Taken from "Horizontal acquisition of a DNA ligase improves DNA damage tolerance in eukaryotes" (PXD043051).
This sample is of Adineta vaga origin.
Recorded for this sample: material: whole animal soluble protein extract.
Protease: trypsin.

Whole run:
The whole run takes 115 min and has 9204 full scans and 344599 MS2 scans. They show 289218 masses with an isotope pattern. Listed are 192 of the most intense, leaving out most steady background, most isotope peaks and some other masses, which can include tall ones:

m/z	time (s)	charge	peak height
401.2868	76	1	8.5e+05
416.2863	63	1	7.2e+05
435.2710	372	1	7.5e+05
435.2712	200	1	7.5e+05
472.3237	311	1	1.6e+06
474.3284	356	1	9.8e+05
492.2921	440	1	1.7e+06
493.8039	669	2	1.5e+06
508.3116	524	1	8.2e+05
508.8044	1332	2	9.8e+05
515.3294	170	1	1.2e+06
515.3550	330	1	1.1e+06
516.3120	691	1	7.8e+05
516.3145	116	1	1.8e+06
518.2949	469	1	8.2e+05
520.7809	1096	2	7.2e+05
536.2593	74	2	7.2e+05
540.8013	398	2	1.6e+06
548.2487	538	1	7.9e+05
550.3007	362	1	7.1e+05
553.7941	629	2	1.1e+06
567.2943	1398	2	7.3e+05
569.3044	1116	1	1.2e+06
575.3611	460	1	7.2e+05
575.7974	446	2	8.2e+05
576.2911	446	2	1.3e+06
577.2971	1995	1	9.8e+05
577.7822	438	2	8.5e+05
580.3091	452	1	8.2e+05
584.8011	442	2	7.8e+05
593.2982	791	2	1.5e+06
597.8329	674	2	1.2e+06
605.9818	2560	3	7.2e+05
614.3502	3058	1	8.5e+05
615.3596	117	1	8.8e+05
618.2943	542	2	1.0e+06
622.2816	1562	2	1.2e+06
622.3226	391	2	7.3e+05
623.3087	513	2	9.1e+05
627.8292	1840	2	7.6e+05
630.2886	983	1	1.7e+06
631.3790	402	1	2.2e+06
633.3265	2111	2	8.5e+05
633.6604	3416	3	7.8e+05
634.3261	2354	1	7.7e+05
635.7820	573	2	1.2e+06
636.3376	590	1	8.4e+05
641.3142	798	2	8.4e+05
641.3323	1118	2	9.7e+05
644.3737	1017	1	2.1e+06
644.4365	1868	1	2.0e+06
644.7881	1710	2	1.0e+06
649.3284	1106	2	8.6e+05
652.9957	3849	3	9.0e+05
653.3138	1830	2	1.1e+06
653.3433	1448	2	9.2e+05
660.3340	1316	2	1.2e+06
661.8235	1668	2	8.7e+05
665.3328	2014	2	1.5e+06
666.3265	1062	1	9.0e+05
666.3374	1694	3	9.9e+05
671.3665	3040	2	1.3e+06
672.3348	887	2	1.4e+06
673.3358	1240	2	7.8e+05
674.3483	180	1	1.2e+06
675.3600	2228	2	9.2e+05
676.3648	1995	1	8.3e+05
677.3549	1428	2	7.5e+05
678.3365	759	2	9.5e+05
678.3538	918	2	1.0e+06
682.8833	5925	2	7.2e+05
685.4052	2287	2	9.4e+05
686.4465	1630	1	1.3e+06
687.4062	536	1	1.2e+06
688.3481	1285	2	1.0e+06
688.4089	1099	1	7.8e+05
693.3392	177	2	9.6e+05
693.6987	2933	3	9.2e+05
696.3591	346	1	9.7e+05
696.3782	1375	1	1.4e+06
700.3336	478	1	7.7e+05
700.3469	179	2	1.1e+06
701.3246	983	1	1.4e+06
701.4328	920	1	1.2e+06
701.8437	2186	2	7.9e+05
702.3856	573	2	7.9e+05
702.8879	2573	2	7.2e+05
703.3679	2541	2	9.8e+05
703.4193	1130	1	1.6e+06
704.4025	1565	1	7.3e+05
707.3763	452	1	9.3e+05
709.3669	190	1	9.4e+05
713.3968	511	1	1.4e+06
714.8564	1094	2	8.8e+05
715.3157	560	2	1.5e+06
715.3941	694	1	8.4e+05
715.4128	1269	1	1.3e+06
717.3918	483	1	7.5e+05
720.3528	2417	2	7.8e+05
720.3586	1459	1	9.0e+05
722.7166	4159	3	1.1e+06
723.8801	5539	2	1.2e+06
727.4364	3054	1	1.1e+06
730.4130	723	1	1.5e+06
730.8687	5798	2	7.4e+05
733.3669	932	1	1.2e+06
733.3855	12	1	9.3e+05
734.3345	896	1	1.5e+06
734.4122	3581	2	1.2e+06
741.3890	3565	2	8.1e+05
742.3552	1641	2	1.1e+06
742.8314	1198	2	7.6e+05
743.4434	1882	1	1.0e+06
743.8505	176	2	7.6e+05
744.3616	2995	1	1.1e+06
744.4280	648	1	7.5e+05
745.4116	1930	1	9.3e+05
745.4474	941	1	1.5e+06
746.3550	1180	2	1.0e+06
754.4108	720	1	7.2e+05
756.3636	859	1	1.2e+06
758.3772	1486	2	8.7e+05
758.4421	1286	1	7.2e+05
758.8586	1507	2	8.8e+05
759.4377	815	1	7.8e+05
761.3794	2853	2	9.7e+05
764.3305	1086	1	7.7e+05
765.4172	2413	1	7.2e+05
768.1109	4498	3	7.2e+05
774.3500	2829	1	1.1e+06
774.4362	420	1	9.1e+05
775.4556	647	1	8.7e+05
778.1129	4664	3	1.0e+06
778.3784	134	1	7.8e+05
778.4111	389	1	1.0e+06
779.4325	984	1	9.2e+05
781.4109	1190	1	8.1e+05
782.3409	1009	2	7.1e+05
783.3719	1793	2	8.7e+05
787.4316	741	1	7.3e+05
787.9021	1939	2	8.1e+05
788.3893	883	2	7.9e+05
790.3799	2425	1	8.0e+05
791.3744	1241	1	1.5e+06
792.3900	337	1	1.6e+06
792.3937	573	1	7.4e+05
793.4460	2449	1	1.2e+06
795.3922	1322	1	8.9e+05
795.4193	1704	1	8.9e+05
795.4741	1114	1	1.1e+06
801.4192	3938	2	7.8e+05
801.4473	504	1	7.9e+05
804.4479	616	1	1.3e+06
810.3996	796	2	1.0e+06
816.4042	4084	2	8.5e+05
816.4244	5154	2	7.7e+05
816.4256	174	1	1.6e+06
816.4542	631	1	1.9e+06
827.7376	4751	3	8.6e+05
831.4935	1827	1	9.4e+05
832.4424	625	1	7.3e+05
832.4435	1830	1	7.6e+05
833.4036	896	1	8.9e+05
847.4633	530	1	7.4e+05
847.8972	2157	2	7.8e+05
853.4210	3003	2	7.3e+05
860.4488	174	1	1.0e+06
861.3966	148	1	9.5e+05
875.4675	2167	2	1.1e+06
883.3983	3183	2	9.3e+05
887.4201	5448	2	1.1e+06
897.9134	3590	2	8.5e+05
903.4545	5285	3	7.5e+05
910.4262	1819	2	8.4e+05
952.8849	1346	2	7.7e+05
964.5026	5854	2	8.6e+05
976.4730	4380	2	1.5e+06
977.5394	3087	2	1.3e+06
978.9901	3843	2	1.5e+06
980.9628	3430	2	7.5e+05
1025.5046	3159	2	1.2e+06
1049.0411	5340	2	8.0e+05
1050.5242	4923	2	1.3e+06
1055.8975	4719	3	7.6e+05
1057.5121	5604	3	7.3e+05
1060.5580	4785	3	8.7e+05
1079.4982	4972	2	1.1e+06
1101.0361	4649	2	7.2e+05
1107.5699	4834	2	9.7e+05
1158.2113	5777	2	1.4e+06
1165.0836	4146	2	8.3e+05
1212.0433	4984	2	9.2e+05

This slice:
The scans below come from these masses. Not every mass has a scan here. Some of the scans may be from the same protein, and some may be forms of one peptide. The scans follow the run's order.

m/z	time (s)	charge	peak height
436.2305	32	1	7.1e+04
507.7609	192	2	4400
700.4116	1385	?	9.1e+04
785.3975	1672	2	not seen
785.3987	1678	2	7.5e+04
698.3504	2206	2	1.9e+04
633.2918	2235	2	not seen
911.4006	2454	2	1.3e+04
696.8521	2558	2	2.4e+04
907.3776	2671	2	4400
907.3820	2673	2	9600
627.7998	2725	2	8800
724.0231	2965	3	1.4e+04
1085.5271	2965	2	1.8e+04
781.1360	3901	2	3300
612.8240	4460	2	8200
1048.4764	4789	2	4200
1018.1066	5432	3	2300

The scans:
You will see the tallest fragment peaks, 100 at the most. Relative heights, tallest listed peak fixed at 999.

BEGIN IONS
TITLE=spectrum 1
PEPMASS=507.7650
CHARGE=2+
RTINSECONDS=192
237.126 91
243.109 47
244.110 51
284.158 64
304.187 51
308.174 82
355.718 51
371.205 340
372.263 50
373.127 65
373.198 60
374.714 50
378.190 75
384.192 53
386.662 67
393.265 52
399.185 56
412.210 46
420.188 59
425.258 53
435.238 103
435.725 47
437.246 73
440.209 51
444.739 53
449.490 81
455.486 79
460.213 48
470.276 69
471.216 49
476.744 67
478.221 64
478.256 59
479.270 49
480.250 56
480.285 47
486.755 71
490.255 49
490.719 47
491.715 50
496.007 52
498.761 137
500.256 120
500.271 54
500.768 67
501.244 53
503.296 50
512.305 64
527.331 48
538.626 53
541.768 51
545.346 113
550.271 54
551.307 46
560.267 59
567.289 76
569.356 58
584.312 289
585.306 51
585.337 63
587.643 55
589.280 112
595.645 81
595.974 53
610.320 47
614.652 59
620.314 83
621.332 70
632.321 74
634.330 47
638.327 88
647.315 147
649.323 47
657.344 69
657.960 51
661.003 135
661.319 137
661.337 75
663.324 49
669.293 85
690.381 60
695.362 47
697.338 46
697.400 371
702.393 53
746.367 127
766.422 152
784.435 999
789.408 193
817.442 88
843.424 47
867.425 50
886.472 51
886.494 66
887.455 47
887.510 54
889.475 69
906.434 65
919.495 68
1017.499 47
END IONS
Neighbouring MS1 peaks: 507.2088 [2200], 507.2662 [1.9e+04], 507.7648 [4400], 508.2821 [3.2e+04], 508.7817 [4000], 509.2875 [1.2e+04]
Peptide call: TESLNVSHK - fairly high, 85%; alternatively anything else - very low, 15%
Source protein: Uncharacterized protein (JYZ213_LOCUS17304, A0A814IMK4, Adineta steineri)
Ions assigned:
371.21 → y3
470.28 → y4
498.76 → p-H2O++
567.29 → y5-NH3
584.31 → y5
697.40 → y6
766.42 → y7-H2O
784.44 → y7

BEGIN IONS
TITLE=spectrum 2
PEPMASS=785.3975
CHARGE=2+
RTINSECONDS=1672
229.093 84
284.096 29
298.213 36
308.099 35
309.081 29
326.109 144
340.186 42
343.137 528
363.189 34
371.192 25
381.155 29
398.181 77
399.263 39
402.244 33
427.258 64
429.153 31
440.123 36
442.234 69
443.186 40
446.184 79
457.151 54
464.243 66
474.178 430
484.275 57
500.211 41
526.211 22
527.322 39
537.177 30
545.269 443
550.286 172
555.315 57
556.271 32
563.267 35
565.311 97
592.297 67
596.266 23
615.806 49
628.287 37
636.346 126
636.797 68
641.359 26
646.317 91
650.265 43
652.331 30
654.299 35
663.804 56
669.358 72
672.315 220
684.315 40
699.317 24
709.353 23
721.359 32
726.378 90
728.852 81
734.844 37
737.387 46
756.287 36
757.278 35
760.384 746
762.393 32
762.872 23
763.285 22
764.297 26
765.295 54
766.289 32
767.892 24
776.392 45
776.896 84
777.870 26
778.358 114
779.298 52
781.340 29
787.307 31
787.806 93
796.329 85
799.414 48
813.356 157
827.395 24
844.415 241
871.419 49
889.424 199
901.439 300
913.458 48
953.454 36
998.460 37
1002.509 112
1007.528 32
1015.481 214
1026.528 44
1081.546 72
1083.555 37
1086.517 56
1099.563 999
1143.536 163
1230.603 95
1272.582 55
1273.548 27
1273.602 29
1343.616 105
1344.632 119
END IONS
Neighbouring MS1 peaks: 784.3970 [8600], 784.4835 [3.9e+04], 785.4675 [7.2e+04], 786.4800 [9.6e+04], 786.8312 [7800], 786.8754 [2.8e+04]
Peptide call: IIAEGANGPTTP(ox)AADR - medium, 70%; alternatively anything else - very low, 30%
Source protein: glutamate dehydrogenase [NAD(P)(+)] (OKA104_LOCUS15939, A0A818YNY3, Adineta steineri), if the peptide is right
Ions assigned:
298.21 → b3
371.19 → int(IAEG)
399.26 → a4
427.26 → b4
484.28 → b5
527.32 → a6
545.27 → y5
555.32 → b6
563.27 → y12-H2O++
628.29 → y13-NH3++
636.80 → y13++
641.36 → a7
646.32 → y6
652.33 → b7-NH3
663.80 → y14-NH3++
669.36 → b7
672.32 → y14++
709.35 → b8-NH3
726.38 → b8
728.85 → y15++
776.39 → p-H2O++
776.90 → p-H2O++ isotope
827.40 → y8-NH3
844.42 → y8
901.44 → y9
998.46 → y10-NH3
1015.48 → y10
1086.52 → y11
1143.54 → y12
1272.58 → y13
1343.62 → y14

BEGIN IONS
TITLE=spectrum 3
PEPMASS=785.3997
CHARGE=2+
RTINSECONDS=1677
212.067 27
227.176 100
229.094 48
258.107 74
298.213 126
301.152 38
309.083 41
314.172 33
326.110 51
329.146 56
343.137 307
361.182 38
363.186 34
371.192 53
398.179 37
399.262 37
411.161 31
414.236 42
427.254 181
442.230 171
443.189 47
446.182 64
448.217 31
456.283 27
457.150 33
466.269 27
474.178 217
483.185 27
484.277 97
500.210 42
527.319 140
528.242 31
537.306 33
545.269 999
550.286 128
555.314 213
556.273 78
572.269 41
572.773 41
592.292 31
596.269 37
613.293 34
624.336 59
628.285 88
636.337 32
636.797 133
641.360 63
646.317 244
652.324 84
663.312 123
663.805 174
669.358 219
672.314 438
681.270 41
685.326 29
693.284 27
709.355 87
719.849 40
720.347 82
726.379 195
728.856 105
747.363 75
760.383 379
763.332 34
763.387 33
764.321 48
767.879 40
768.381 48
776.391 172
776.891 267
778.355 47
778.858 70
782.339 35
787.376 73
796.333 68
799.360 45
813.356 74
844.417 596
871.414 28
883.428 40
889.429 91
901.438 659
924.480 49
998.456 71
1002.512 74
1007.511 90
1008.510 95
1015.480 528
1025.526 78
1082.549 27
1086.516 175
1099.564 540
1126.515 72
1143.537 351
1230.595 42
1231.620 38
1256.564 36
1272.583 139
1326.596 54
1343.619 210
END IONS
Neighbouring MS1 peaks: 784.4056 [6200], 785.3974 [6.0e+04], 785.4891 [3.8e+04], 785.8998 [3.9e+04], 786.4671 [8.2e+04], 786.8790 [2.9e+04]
Peptide call: IIAEGANGPTTP(ox)AADR - low, 60%; alternatively anything else - low, 40%
Source protein: glutamate dehydrogenase [NAD(P)(+)] (OKA104_LOCUS15939, A0A818YNY3, Adineta steineri), if the peptide is right
Ions assigned:
227.18 → b2
258.11 → int(AEG)
298.21 → b3
314.17 → int(IAE)
329.15 → int(AEGA)
361.18 → y3
371.19 → int(IAEG)
399.26 → a4
427.25 → b4
456.28 → a5
466.27 → b5-H2O
484.28 → b5
527.32 → a6
528.24 → y5-NH3
537.31 → b6-H2O
545.27 → y5
555.31 → b6
572.27 → y12++
572.77 → y12++ isotope
628.29 → y13-NH3++
636.80 → y13++
641.36 → a7
646.32 → y6
663.31 → y14-H2O++
663.81 → y14-NH3++
669.36 → b7
672.31 → y14++
709.36 → b8-NH3
719.85 → y15-H2O++
720.35 → y15-NH3++
726.38 → b8
728.86 → y15++
747.36 → y7
776.39 → p-H2O++
776.89 → p-NH3++
844.42 → y8
883.43 → y9-H2O
901.44 → y9
924.48 → b10
998.46 → y10-NH3
1007.51 → b11-H2O
1008.51 → b11-NH3
1015.48 → y10
1025.53 → b11
1086.52 → y11
1126.52 → y12-NH3
1143.54 → y12
1272.58 → y13
1326.60 → y14-NH3
1343.62 → y14

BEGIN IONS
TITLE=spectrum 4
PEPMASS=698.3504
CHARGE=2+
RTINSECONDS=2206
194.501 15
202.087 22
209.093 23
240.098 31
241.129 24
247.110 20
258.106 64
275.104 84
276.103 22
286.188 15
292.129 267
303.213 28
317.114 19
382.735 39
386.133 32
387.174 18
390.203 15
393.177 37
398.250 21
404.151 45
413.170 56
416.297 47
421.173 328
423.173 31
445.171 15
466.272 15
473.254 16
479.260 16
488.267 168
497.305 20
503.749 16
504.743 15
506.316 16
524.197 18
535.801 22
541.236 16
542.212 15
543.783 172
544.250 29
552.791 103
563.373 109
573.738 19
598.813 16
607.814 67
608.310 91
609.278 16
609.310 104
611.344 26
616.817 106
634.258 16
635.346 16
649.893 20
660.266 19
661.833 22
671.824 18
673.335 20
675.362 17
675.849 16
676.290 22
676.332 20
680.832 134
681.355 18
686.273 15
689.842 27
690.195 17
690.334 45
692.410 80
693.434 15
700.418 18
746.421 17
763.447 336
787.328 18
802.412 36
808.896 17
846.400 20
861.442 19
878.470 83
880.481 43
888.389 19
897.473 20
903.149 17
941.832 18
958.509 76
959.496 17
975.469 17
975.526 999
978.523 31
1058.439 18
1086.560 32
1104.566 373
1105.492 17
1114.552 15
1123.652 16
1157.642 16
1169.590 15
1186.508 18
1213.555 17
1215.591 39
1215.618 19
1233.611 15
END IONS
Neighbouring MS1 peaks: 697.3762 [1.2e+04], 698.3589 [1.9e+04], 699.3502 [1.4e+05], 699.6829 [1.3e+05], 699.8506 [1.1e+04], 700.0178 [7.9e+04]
Peptide call: YQEPDAEFLKR - high, 99%
Source protein: Protein KRI1 homolog (EDS130_LOCUS25994, A0A814XAE5, Adineta ricciae)
Ions assigned:
240.10 → int(QE-H2O)
258.11 → int(QE)
275.10 → b2-NH3
286.19 → y2-NH3
292.13 → b2
303.21 → y2
390.20 → int(EFL)
393.18 → a3
404.15 → b3-NH3
413.17 → int(EPDA)
416.30 → y3
421.17 → b3
479.26 → y8-H2O++
488.27 → y8++
543.78 → y9-H2O++
552.79 → y9++
563.37 → y4
607.81 → y10-H2O++
608.31 → y10-NH3++
616.82 → y10++
686.27 → b6-H2O
689.84 → p-NH3++
692.41 → y5
746.42 → y6-NH3
763.45 → y6
861.44 → y7-NH3
878.47 → y7
958.51 → y8-NH3
975.53 → y8
1086.56 → y9-H2O
1104.57 → y9
1215.59 → y10-NH3

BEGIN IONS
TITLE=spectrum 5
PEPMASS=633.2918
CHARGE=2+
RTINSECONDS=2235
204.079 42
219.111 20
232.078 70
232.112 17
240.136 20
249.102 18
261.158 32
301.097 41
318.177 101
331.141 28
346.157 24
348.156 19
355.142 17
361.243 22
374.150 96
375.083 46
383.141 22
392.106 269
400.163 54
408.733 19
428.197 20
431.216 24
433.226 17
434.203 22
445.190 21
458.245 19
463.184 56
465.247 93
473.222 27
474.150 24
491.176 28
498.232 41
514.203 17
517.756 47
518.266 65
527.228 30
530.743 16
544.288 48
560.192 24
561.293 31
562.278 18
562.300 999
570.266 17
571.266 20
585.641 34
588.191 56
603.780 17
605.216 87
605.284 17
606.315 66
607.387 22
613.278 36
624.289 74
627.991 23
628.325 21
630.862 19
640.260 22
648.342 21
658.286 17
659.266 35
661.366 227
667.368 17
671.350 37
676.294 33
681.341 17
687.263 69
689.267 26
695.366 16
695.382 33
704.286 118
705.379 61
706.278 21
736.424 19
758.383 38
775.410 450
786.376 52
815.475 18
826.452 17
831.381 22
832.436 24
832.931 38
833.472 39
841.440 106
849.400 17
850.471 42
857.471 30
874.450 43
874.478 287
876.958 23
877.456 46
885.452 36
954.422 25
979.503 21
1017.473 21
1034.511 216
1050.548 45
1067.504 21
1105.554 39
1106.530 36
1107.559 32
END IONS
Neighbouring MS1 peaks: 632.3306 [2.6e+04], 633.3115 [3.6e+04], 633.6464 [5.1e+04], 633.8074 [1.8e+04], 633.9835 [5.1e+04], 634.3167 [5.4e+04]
Peptide call: C(cam)AC(cam)VNVPFGGGK - high, 99%
Source protein: glutamate dehydrogenase [NAD(P)(+)] (OKA104_LOCUS15939, A0A818YNY3, Adineta steineri)
Ions assigned:
204.08 → a2
232.08 → b2
261.16 → y3
318.18 → y4
331.14 → int(AC(cam)V)
374.15 → int(C(cam)VN)
392.11 → b3
445.19 → int(AC(cam)VN)
463.18 → a4
465.25 → y5
473.22 → int(C(cam)VNV)
491.18 → b4
517.76 → y10++
562.30 → y6
588.19 → b5-NH3
605.22 → b5
624.29 → p-H2O++
661.37 → y7
676.29 → a6
687.26 → b6-NH3
704.29 → b6
758.38 → y8-NH3
775.41 → y8
874.48 → y9
1017.47 → y10-NH3
1034.51 → y10
1105.55 → y11
Probably co-isolated: TNAENEFVTIK/2 at m/z 633.32, with y3 361.24, b6 659.27, y6 736.42, y7 850.47, y9 1050.55

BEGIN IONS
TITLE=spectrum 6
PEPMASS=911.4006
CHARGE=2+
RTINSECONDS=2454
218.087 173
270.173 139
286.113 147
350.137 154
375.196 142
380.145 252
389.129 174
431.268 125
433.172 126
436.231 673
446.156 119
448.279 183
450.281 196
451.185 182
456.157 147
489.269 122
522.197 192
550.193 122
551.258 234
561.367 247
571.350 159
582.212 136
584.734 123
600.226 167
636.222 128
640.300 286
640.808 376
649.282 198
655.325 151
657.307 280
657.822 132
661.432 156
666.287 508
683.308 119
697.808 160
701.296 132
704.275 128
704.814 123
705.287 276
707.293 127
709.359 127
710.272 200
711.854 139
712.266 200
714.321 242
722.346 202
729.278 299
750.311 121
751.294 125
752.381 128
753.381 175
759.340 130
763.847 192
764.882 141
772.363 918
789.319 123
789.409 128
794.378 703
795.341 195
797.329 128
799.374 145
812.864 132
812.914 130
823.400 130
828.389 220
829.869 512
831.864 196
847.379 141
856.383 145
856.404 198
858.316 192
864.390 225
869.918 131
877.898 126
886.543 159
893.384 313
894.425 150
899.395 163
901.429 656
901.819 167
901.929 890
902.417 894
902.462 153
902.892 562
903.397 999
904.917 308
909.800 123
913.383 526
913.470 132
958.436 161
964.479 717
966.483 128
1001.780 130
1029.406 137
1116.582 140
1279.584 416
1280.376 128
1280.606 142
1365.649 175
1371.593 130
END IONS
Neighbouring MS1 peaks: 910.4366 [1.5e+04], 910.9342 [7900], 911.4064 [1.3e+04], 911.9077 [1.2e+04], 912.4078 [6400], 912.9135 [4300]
Peptide call: YDTYGEEGLKDDFNR - high, 99%
Source protein: DnaJ homolog subfamily C member 10 (EDS130_LOCUS11356, A0A814BWA9, Adineta ricciae)
Ions assigned:
350.14 → int(YGE)
380.15 → b3
436.23 → y3
451.19 → int(TYGE)
551.26 → y4
582.21 → b5-H2O
600.23 → b5
640.30 → y11++
666.29 → y5
729.28 → b6
763.85 → y13-NH3++
772.36 → y13++
794.38 → y6
829.87 → y14++
858.32 → b7
902.89 → p-NH3++
903.40 → p-NH3++ isotope
964.48 → y8
1279.58 → y11

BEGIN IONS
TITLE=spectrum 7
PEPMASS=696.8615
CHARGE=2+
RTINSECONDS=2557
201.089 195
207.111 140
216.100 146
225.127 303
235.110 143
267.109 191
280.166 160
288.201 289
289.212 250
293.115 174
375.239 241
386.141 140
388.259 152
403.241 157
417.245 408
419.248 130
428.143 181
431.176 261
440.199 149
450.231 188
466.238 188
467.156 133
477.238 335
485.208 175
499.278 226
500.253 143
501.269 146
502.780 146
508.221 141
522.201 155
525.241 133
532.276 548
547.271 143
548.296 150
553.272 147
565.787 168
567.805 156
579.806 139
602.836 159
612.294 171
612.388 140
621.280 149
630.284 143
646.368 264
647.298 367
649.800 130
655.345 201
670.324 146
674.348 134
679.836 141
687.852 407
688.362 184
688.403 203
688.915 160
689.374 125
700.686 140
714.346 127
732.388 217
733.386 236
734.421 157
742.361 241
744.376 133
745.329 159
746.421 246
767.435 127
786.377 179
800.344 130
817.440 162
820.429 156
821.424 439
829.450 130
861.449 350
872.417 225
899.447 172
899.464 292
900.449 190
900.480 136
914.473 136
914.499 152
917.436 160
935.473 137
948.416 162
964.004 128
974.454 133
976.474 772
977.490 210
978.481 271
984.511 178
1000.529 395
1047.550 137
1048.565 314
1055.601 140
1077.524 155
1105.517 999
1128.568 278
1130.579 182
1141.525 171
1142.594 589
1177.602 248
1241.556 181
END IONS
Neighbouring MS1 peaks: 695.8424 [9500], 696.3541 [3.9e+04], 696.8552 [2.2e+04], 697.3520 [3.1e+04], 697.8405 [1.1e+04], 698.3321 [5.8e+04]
Peptide call: AYEILRDDELR - high, 99%
Source protein: DnaJ homolog subfamily C member 10 (EDS130_LOCUS11356, A0A814BWA9, Adineta ricciae)
Ions assigned:
207.11 → a2
235.11 → b2
288.20 → y2
417.25 → y3
450.23 → y7-NH3++
477.24 → b4
532.28 → y4
553.27 → b9++
579.81 → y9++
630.28 → y5-NH3
647.30 → y5
687.85 → p-H2O++
746.42 → b6
786.38 → y6-NH3
861.45 → b7
899.46 → y7-NH3
976.47 → b8
1077.52 → a9
1105.52 → b9

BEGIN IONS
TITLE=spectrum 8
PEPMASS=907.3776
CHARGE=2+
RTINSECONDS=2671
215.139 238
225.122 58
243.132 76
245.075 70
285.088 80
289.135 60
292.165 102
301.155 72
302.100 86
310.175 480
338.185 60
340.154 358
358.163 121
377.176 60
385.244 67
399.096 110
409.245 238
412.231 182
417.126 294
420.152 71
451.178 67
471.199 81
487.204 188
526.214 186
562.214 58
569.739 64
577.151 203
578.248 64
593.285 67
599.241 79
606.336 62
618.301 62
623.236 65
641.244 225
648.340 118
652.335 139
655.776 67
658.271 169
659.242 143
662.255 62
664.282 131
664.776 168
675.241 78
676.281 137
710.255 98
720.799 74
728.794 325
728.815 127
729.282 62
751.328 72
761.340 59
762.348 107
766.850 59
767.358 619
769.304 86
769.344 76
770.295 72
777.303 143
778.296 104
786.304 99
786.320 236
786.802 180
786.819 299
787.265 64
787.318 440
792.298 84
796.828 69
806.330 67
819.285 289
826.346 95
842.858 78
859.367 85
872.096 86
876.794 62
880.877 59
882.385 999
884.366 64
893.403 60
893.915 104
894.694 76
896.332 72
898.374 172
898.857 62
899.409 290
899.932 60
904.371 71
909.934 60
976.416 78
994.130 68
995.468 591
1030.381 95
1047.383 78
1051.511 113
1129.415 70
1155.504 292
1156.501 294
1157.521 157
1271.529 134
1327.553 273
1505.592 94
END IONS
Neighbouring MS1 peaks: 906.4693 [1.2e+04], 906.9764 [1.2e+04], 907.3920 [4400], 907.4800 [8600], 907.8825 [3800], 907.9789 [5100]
Peptide call: E(me)VDEGDC(cam)LDDDQVYK - fairly high, 85%; alternatively anything else - very low, 15%
Source protein: DnaJ homolog subfamily C member 10 (EDS130_LOCUS11356, A0A814BWA9, Adineta ricciae)
Ions assigned:
215.14 → a2
225.12 → b2-H2O
243.13 → b2
245.08 → int(DE)
292.17 → y2-H2O
302.10 → int(DEG)
310.18 → y2
340.15 → b3-H2O
358.16 → b3
409.25 → y3
417.13 → int(DEGD)
487.20 → b4
526.21 → b5-H2O
569.74 → y9-NH3++
578.25 → y9++
641.24 → b6-H2O
652.34 → y5
655.78 → y11-NH3++
659.24 → b6
664.28 → y11++
728.79 → y12++
767.36 → y6
777.30 → y13-H2O++
786.32 → y13++
786.82 → y13++ isotope
787.32 → y13++ 2nd isotope
819.29 → b7
882.39 → y7
898.37 → p-H2O++
898.86 → p-NH3++
995.47 → y8
1047.38 → b9
1155.50 → y9
1156.50 → y9 isotope
1327.55 → y11

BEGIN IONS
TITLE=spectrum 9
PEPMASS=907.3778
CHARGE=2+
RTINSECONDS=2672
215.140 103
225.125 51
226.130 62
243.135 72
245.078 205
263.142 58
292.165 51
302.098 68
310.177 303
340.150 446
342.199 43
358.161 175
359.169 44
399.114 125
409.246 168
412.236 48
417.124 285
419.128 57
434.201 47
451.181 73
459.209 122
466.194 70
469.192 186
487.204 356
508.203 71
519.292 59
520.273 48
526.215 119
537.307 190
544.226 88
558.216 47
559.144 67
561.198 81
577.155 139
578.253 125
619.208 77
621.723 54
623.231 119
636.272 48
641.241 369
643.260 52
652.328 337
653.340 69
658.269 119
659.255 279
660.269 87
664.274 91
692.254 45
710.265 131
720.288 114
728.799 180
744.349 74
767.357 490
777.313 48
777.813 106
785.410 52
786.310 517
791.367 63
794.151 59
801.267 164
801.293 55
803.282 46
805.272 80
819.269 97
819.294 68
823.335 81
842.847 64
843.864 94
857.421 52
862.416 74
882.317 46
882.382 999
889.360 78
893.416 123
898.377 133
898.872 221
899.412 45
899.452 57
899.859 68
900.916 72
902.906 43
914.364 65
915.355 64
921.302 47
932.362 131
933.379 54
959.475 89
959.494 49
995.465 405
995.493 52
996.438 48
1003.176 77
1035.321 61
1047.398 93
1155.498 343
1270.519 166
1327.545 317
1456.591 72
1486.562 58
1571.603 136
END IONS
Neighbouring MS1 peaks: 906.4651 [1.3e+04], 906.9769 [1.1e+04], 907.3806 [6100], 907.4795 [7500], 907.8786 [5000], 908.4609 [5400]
Same precursor as scan 8 and at about the same time. Recurring here: that scan's y7, y8, y9, y9++, y11, y11++, y12++ and y13++.
Peptide call: E(me)VDEGDC(cam)LDDDQVYK - fairly high, 85%; alternatively anything else - very low, 15%
Source protein: DnaJ homolog subfamily C member 10 (EDS130_LOCUS11356, A0A814BWA9, Adineta ricciae)
Ions assigned:
215.14 → a2
225.13 → b2-H2O
243.14 → b2
245.08 → int(DE)
292.17 → y2-H2O
302.10 → int(DEG)
310.18 → y2
340.15 → b3-H2O
358.16 → b3
409.25 → y3
417.12 → int(DEGD)
459.21 → a4
469.19 → b4-H2O
487.20 → b4
519.29 → y4-H2O
520.27 → y4-NH3
526.22 → b5-H2O
537.31 → y4
544.23 → b5
578.25 → y9++
641.24 → b6-H2O
652.33 → y5
659.26 → b6
664.27 → y11++
720.29 → y12-NH3++
728.80 → y12++
767.36 → y6
777.31 → y13-H2O++
777.81 → y13-NH3++
786.31 → y13++
801.27 → b7-H2O
819.29 → b7
882.38 → y7
898.38 → p-H2O++
898.87 → p-NH3++
914.36 → b8-H2O
932.36 → b8
995.47 → y8
1047.40 → b9
1155.50 → y9
1270.52 → y10
1327.55 → y11
1456.59 → y12
1486.56 → b13-H2O
1571.60 → y13

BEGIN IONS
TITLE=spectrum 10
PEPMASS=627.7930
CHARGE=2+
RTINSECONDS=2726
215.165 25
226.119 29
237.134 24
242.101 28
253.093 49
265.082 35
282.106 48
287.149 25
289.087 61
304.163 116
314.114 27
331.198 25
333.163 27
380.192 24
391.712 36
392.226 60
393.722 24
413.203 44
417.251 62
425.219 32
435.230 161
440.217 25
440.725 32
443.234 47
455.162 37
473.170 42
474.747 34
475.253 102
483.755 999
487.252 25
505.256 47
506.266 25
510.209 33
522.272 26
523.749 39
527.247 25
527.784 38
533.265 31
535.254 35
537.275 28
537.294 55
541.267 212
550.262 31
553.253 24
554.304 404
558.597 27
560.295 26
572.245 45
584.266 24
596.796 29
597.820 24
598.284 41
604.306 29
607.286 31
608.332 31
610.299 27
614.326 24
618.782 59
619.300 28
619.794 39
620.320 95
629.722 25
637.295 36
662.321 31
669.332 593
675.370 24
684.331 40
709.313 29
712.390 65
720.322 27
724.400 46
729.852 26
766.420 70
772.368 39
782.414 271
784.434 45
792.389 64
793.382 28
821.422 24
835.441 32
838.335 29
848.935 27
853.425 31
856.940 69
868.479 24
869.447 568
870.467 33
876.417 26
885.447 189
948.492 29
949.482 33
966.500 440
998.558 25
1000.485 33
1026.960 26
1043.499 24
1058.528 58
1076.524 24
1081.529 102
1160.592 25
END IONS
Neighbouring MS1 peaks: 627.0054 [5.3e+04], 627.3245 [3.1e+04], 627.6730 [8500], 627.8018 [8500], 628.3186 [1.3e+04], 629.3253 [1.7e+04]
Peptide call: (ac)-MDPSIDHIER - high, 99%
Source protein: Factor VIII intron 22 protein (EDS130_LOCUS158, A0A813M8J9, Adineta ricciae)
Ions assigned:
253.09 → int(DH)
289.09 → b2
304.16 → y2
380.19 → int(HIE)
391.71 → y6++
413.20 → int(DPSI)
417.25 → y3
435.23 → y7++
455.16 → b4-H2O
473.17 → b4
474.75 → y8-H2O++
483.76 → y8++
537.28 → y4-NH3
541.27 → y9++
550.26 → int(PSIDH)
554.30 → y4
618.78 → p-H2O++
669.33 → y5
782.41 → y6
838.34 → b7
869.45 → y7
948.49 → y8-H2O
949.48 → y8-NH3
966.50 → y8
1081.53 → y9

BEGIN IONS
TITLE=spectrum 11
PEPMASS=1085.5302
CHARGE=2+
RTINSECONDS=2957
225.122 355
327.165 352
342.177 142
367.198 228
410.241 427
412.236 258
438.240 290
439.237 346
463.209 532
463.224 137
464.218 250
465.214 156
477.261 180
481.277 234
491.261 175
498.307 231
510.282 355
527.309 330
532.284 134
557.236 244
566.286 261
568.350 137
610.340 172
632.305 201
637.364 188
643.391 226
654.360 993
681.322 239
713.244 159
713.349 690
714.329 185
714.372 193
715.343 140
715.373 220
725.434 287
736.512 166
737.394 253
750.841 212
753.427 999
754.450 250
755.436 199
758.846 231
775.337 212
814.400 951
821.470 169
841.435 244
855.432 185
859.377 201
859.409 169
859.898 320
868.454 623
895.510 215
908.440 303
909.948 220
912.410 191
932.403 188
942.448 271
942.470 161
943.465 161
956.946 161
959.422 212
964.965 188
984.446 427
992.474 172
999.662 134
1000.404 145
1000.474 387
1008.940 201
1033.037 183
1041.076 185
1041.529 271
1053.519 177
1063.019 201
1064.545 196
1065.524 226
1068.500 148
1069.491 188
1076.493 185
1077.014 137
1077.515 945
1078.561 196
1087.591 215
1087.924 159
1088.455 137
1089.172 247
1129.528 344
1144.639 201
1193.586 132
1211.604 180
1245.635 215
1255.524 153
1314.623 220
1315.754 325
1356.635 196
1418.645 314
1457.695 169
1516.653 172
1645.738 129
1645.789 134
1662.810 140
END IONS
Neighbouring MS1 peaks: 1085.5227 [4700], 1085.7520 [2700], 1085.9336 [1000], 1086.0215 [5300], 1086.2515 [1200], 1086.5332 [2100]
Peptide call: GIANVAQVDC(cam)TVQTHLC(cam)QR - high, 99%
Source protein: DnaJ homolog subfamily C member 10 (EDS130_LOCUS11356, A0A814BWA9, Adineta ricciae)
Ions assigned:
438.24 → b5-NH3
463.21 → y3
654.36 → b7
713.35 → y5
725.43 → a8
753.43 → b8
758.85 → y12++
814.40 → y6
868.45 → b9
942.45 → y7
964.97 → y16++
1000.47 → y17++
1041.53 → y8
1077.01 → p-NH3++
1129.53 → b11
1356.64 → b13
1457.70 → b14

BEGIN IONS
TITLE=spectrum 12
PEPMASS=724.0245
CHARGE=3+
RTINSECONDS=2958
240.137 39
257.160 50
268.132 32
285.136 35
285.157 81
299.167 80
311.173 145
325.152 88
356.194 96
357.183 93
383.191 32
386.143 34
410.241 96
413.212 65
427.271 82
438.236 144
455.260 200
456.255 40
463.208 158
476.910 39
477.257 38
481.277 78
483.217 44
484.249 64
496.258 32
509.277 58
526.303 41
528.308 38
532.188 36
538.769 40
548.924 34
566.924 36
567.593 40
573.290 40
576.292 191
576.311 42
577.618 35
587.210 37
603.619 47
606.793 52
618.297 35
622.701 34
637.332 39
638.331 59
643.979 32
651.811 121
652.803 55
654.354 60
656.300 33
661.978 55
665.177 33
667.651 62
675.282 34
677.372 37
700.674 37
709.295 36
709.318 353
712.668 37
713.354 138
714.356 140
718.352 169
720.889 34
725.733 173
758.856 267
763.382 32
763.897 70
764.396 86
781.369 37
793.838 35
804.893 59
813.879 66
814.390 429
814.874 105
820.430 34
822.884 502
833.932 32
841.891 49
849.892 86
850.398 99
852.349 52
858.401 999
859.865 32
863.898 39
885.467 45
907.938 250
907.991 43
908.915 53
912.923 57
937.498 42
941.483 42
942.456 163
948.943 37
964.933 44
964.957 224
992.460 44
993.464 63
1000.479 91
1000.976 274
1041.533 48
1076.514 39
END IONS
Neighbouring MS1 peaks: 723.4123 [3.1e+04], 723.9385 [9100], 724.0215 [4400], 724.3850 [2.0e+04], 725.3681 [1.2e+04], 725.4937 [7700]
Same neutral mass as scan 11, at another charge and at about the same time. The peaks in common include scan 11's y3, y5, y6, y7, y8, y12++, y16++ and y17++.
Peptide call: GIANVAQVDC(cam)TVQTHLC(cam)QR - high, 99%
Source protein: DnaJ homolog subfamily C member 10 (EDS130_LOCUS11356, A0A814BWA9, Adineta ricciae)
Ions assigned:
285.16 → int(ANV)
356.19 → b4
357.18 → y5++
413.21 → int(NVAQ)
438.24 → b5-NH3
455.26 → b5
463.21 → y3
509.28 → b6-NH3
526.30 → b6
576.29 → y4
637.33 → b7-NH3
651.81 → y10++
654.35 → b7
709.32 → y11++
713.35 → y5
718.35 → p-NH3+++
758.86 → y12++
813.88 → y13-H2O++
814.39 → y6
822.88 → y13++
849.89 → y14-NH3++
850.40 → y14-NH3++ isotope
858.40 → y14++
907.94 → y15++
942.46 → y7
964.96 → y16++
1000.48 → y17++
1041.53 → y8

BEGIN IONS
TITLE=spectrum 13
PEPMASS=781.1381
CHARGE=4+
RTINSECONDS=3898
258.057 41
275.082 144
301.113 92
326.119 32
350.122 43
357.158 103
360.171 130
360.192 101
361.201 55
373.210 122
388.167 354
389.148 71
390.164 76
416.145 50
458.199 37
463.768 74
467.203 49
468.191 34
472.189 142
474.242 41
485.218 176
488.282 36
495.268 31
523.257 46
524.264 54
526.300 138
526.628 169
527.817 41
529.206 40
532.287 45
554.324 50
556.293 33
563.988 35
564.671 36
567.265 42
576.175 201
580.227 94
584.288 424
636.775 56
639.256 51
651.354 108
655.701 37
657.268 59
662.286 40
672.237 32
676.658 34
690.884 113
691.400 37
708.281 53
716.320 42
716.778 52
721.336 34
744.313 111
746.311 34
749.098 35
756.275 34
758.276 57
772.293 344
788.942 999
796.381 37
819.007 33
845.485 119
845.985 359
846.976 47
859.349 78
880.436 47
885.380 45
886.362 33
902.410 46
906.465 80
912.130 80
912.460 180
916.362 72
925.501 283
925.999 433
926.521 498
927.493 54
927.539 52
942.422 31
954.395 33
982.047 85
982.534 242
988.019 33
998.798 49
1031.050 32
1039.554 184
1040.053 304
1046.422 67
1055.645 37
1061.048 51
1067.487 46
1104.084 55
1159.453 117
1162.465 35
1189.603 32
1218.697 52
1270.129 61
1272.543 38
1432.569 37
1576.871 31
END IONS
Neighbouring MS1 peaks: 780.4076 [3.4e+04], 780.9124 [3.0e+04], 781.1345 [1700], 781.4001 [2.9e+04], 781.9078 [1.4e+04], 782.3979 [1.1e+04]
Peptide call: no peptide assigned

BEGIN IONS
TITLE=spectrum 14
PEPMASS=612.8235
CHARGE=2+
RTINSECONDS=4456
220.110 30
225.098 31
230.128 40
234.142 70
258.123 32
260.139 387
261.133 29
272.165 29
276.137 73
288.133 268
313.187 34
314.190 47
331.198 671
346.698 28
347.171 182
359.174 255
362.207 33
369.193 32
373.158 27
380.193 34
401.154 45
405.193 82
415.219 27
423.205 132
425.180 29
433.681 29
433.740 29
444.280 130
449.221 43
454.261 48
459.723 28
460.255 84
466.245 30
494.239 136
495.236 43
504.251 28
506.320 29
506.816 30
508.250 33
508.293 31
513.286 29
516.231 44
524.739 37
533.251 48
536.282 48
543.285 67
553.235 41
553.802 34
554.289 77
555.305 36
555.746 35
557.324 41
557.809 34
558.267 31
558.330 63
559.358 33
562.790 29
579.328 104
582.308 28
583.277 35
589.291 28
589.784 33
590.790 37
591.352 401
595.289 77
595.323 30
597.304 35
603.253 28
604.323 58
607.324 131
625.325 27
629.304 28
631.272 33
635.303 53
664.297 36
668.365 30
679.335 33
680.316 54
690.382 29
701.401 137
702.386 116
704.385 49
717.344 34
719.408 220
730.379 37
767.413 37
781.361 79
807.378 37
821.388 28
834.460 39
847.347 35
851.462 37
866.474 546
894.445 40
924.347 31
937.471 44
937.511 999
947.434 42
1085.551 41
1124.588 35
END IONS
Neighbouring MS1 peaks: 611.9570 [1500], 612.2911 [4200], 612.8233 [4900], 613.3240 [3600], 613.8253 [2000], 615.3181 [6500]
Peptide call: TWAFQFLPSK - high, 99%
Source protein: DnaJ homolog subfamily C member 10 (EDS130_LOCUS11356, A0A814BWA9, Adineta ricciae)
Ions assigned:
230.13 → int(WA-CO)
234.14 → y2
258.12 → int(WA)
260.14 → a2
288.13 → b2
313.19 → y3-H2O
331.20 → y3
347.17 → int(AFQ)
359.17 → b3
405.19 → int(WAF)
433.74 → y7++
444.28 → y4
460.26 → y8-H2O++
494.24 → int(AFQF)
533.25 → int(WAFQ)
536.28 → int(FQFL)
591.35 → y5
701.40 → y6-H2O
702.39 → y6-NH3
719.41 → y6
781.36 → b6
866.47 → y7
894.45 → b7
937.51 → y8

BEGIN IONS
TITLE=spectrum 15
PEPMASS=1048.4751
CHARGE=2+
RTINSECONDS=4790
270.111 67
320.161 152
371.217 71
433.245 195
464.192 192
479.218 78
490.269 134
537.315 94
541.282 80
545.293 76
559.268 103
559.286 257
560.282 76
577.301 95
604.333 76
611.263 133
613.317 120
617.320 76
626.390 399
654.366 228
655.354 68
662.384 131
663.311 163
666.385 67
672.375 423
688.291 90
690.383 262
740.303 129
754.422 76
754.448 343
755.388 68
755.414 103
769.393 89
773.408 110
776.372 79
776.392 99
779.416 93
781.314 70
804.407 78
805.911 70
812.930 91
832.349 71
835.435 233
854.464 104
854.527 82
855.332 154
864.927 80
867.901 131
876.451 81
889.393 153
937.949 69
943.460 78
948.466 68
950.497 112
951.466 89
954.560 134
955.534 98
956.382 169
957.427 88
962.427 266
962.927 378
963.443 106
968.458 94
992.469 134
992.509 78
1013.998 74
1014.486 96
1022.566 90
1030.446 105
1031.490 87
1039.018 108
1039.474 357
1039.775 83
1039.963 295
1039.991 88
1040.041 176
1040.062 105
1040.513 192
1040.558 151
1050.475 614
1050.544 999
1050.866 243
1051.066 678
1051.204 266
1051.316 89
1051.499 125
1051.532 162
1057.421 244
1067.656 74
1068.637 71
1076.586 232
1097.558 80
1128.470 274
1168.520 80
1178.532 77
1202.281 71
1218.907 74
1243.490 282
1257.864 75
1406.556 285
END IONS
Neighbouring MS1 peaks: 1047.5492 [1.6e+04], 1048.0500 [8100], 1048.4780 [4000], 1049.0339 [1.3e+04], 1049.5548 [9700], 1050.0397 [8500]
Peptide call: TAFLGSLYDATTDEFC(cam)ER - high, 99%
Source protein: Uncharacterized protein (JYZ213_LOCUS17304, A0A814IMK4, Adineta steineri)
Ions assigned:
320.16 → b3
433.25 → b4
464.19 → y3
479.22 → int(SLYD)
490.27 → b5
559.29 → b6-H2O
577.30 → b6
611.26 → y4
662.38 → a7
672.38 → b7-H2O
690.38 → b7
740.30 → y5
832.35 → y14++
835.44 → b8-H2O
855.33 → y6
956.38 → y7
962.43 → y16++
962.93 → y16++ isotope
1039.96 → p-NH3++
1057.42 → y8
1128.47 → y9
1243.49 → y10
1406.56 → y11

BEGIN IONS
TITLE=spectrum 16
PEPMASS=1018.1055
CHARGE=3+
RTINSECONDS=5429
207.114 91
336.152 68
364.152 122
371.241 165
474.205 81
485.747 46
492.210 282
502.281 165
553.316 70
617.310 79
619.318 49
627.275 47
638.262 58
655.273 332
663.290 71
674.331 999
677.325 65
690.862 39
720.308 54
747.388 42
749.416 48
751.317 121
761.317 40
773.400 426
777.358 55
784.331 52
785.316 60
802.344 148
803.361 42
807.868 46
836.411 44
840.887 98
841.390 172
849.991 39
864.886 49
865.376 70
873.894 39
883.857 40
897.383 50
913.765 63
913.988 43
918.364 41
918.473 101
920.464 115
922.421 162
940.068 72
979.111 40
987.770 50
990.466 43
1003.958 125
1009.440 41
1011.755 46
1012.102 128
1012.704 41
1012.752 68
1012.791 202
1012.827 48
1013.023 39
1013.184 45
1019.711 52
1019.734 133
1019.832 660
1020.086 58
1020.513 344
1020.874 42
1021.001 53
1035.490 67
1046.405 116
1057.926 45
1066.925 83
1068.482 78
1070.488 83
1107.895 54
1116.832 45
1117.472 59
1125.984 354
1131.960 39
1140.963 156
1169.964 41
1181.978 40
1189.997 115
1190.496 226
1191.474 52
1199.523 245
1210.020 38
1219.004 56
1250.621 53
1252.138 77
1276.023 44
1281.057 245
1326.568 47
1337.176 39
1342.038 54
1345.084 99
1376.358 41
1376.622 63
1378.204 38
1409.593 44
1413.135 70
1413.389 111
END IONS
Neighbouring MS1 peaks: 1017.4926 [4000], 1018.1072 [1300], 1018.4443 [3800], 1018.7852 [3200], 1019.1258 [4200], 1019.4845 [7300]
Peptide call: no confident match

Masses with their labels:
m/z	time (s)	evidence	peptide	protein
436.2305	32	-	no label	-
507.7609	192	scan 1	TESLNVSHK	Uncharacterized protein (A0A814IMK4)
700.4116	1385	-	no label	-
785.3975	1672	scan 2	IIAEGANGPTTP(ox)AADR (uncertain)	glutamate dehydrogenase [NAD(P)(+)] (A0A818YNY3), if the peptide is right
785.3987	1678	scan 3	IIAEGANGPTTP(ox)AADR (uncertain)	glutamate dehydrogenase [NAD(P)(+)] (A0A818YNY3), if the peptide is right
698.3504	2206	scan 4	YQEPDAEFLKR	Protein KRI1 homolog (A0A814XAE5)
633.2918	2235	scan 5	C(cam)AC(cam)VNVPFGGGK	glutamate dehydrogenase [NAD(P)(+)] (A0A818YNY3)
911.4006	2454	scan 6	YDTYGEEGLKDDFNR	DnaJ homolog subfamily C member 10 (A0A814BWA9)
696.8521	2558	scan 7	AYEILRDDELR	DnaJ homolog subfamily C member 10 (A0A814BWA9)
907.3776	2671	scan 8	E(me)VDEGDC(cam)LDDDQVYK	DnaJ homolog subfamily C member 10 (A0A814BWA9)
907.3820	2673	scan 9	E(me)VDEGDC(cam)LDDDQVYK	DnaJ homolog subfamily C member 10 (A0A814BWA9)
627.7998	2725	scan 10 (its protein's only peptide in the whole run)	(ac)-MDPSIDHIER	Factor VIII intron 22 protein (A0A813M8J9) (rests on one peptide)
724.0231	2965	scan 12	GIANVAQVDC(cam)TVQTHLC(cam)QR	DnaJ homolog subfamily C member 10 (A0A814BWA9)
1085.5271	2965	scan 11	GIANVAQVDC(cam)TVQTHLC(cam)QR	DnaJ homolog subfamily C member 10 (A0A814BWA9)
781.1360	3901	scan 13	no label	-
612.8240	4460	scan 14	TWAFQFLPSK	DnaJ homolog subfamily C member 10 (A0A814BWA9)
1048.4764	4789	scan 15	TAFLGSLYDATTDEFC(cam)ER	Uncharacterized protein (A0A814IMK4)
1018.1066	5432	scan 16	no label	-

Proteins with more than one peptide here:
- Scans 1 and 15: 2 peptides of Uncharacterized protein (JYZ213_LOCUS17304, A0A814IMK4, Adineta steineri). These scans cover residues 17-34 and 118-126 of its 1286 residues.
- Scans 6, 7, 8, 9, 11, 12 and 14: 5 peptides of DnaJ homolog subfamily C member 10 (EDS130_LOCUS11356, A0A814BWA9, Adineta ricciae). These scans cover residues 79-89, 92-106, 259-273, 602-620 and 656-665 of its 793 residues.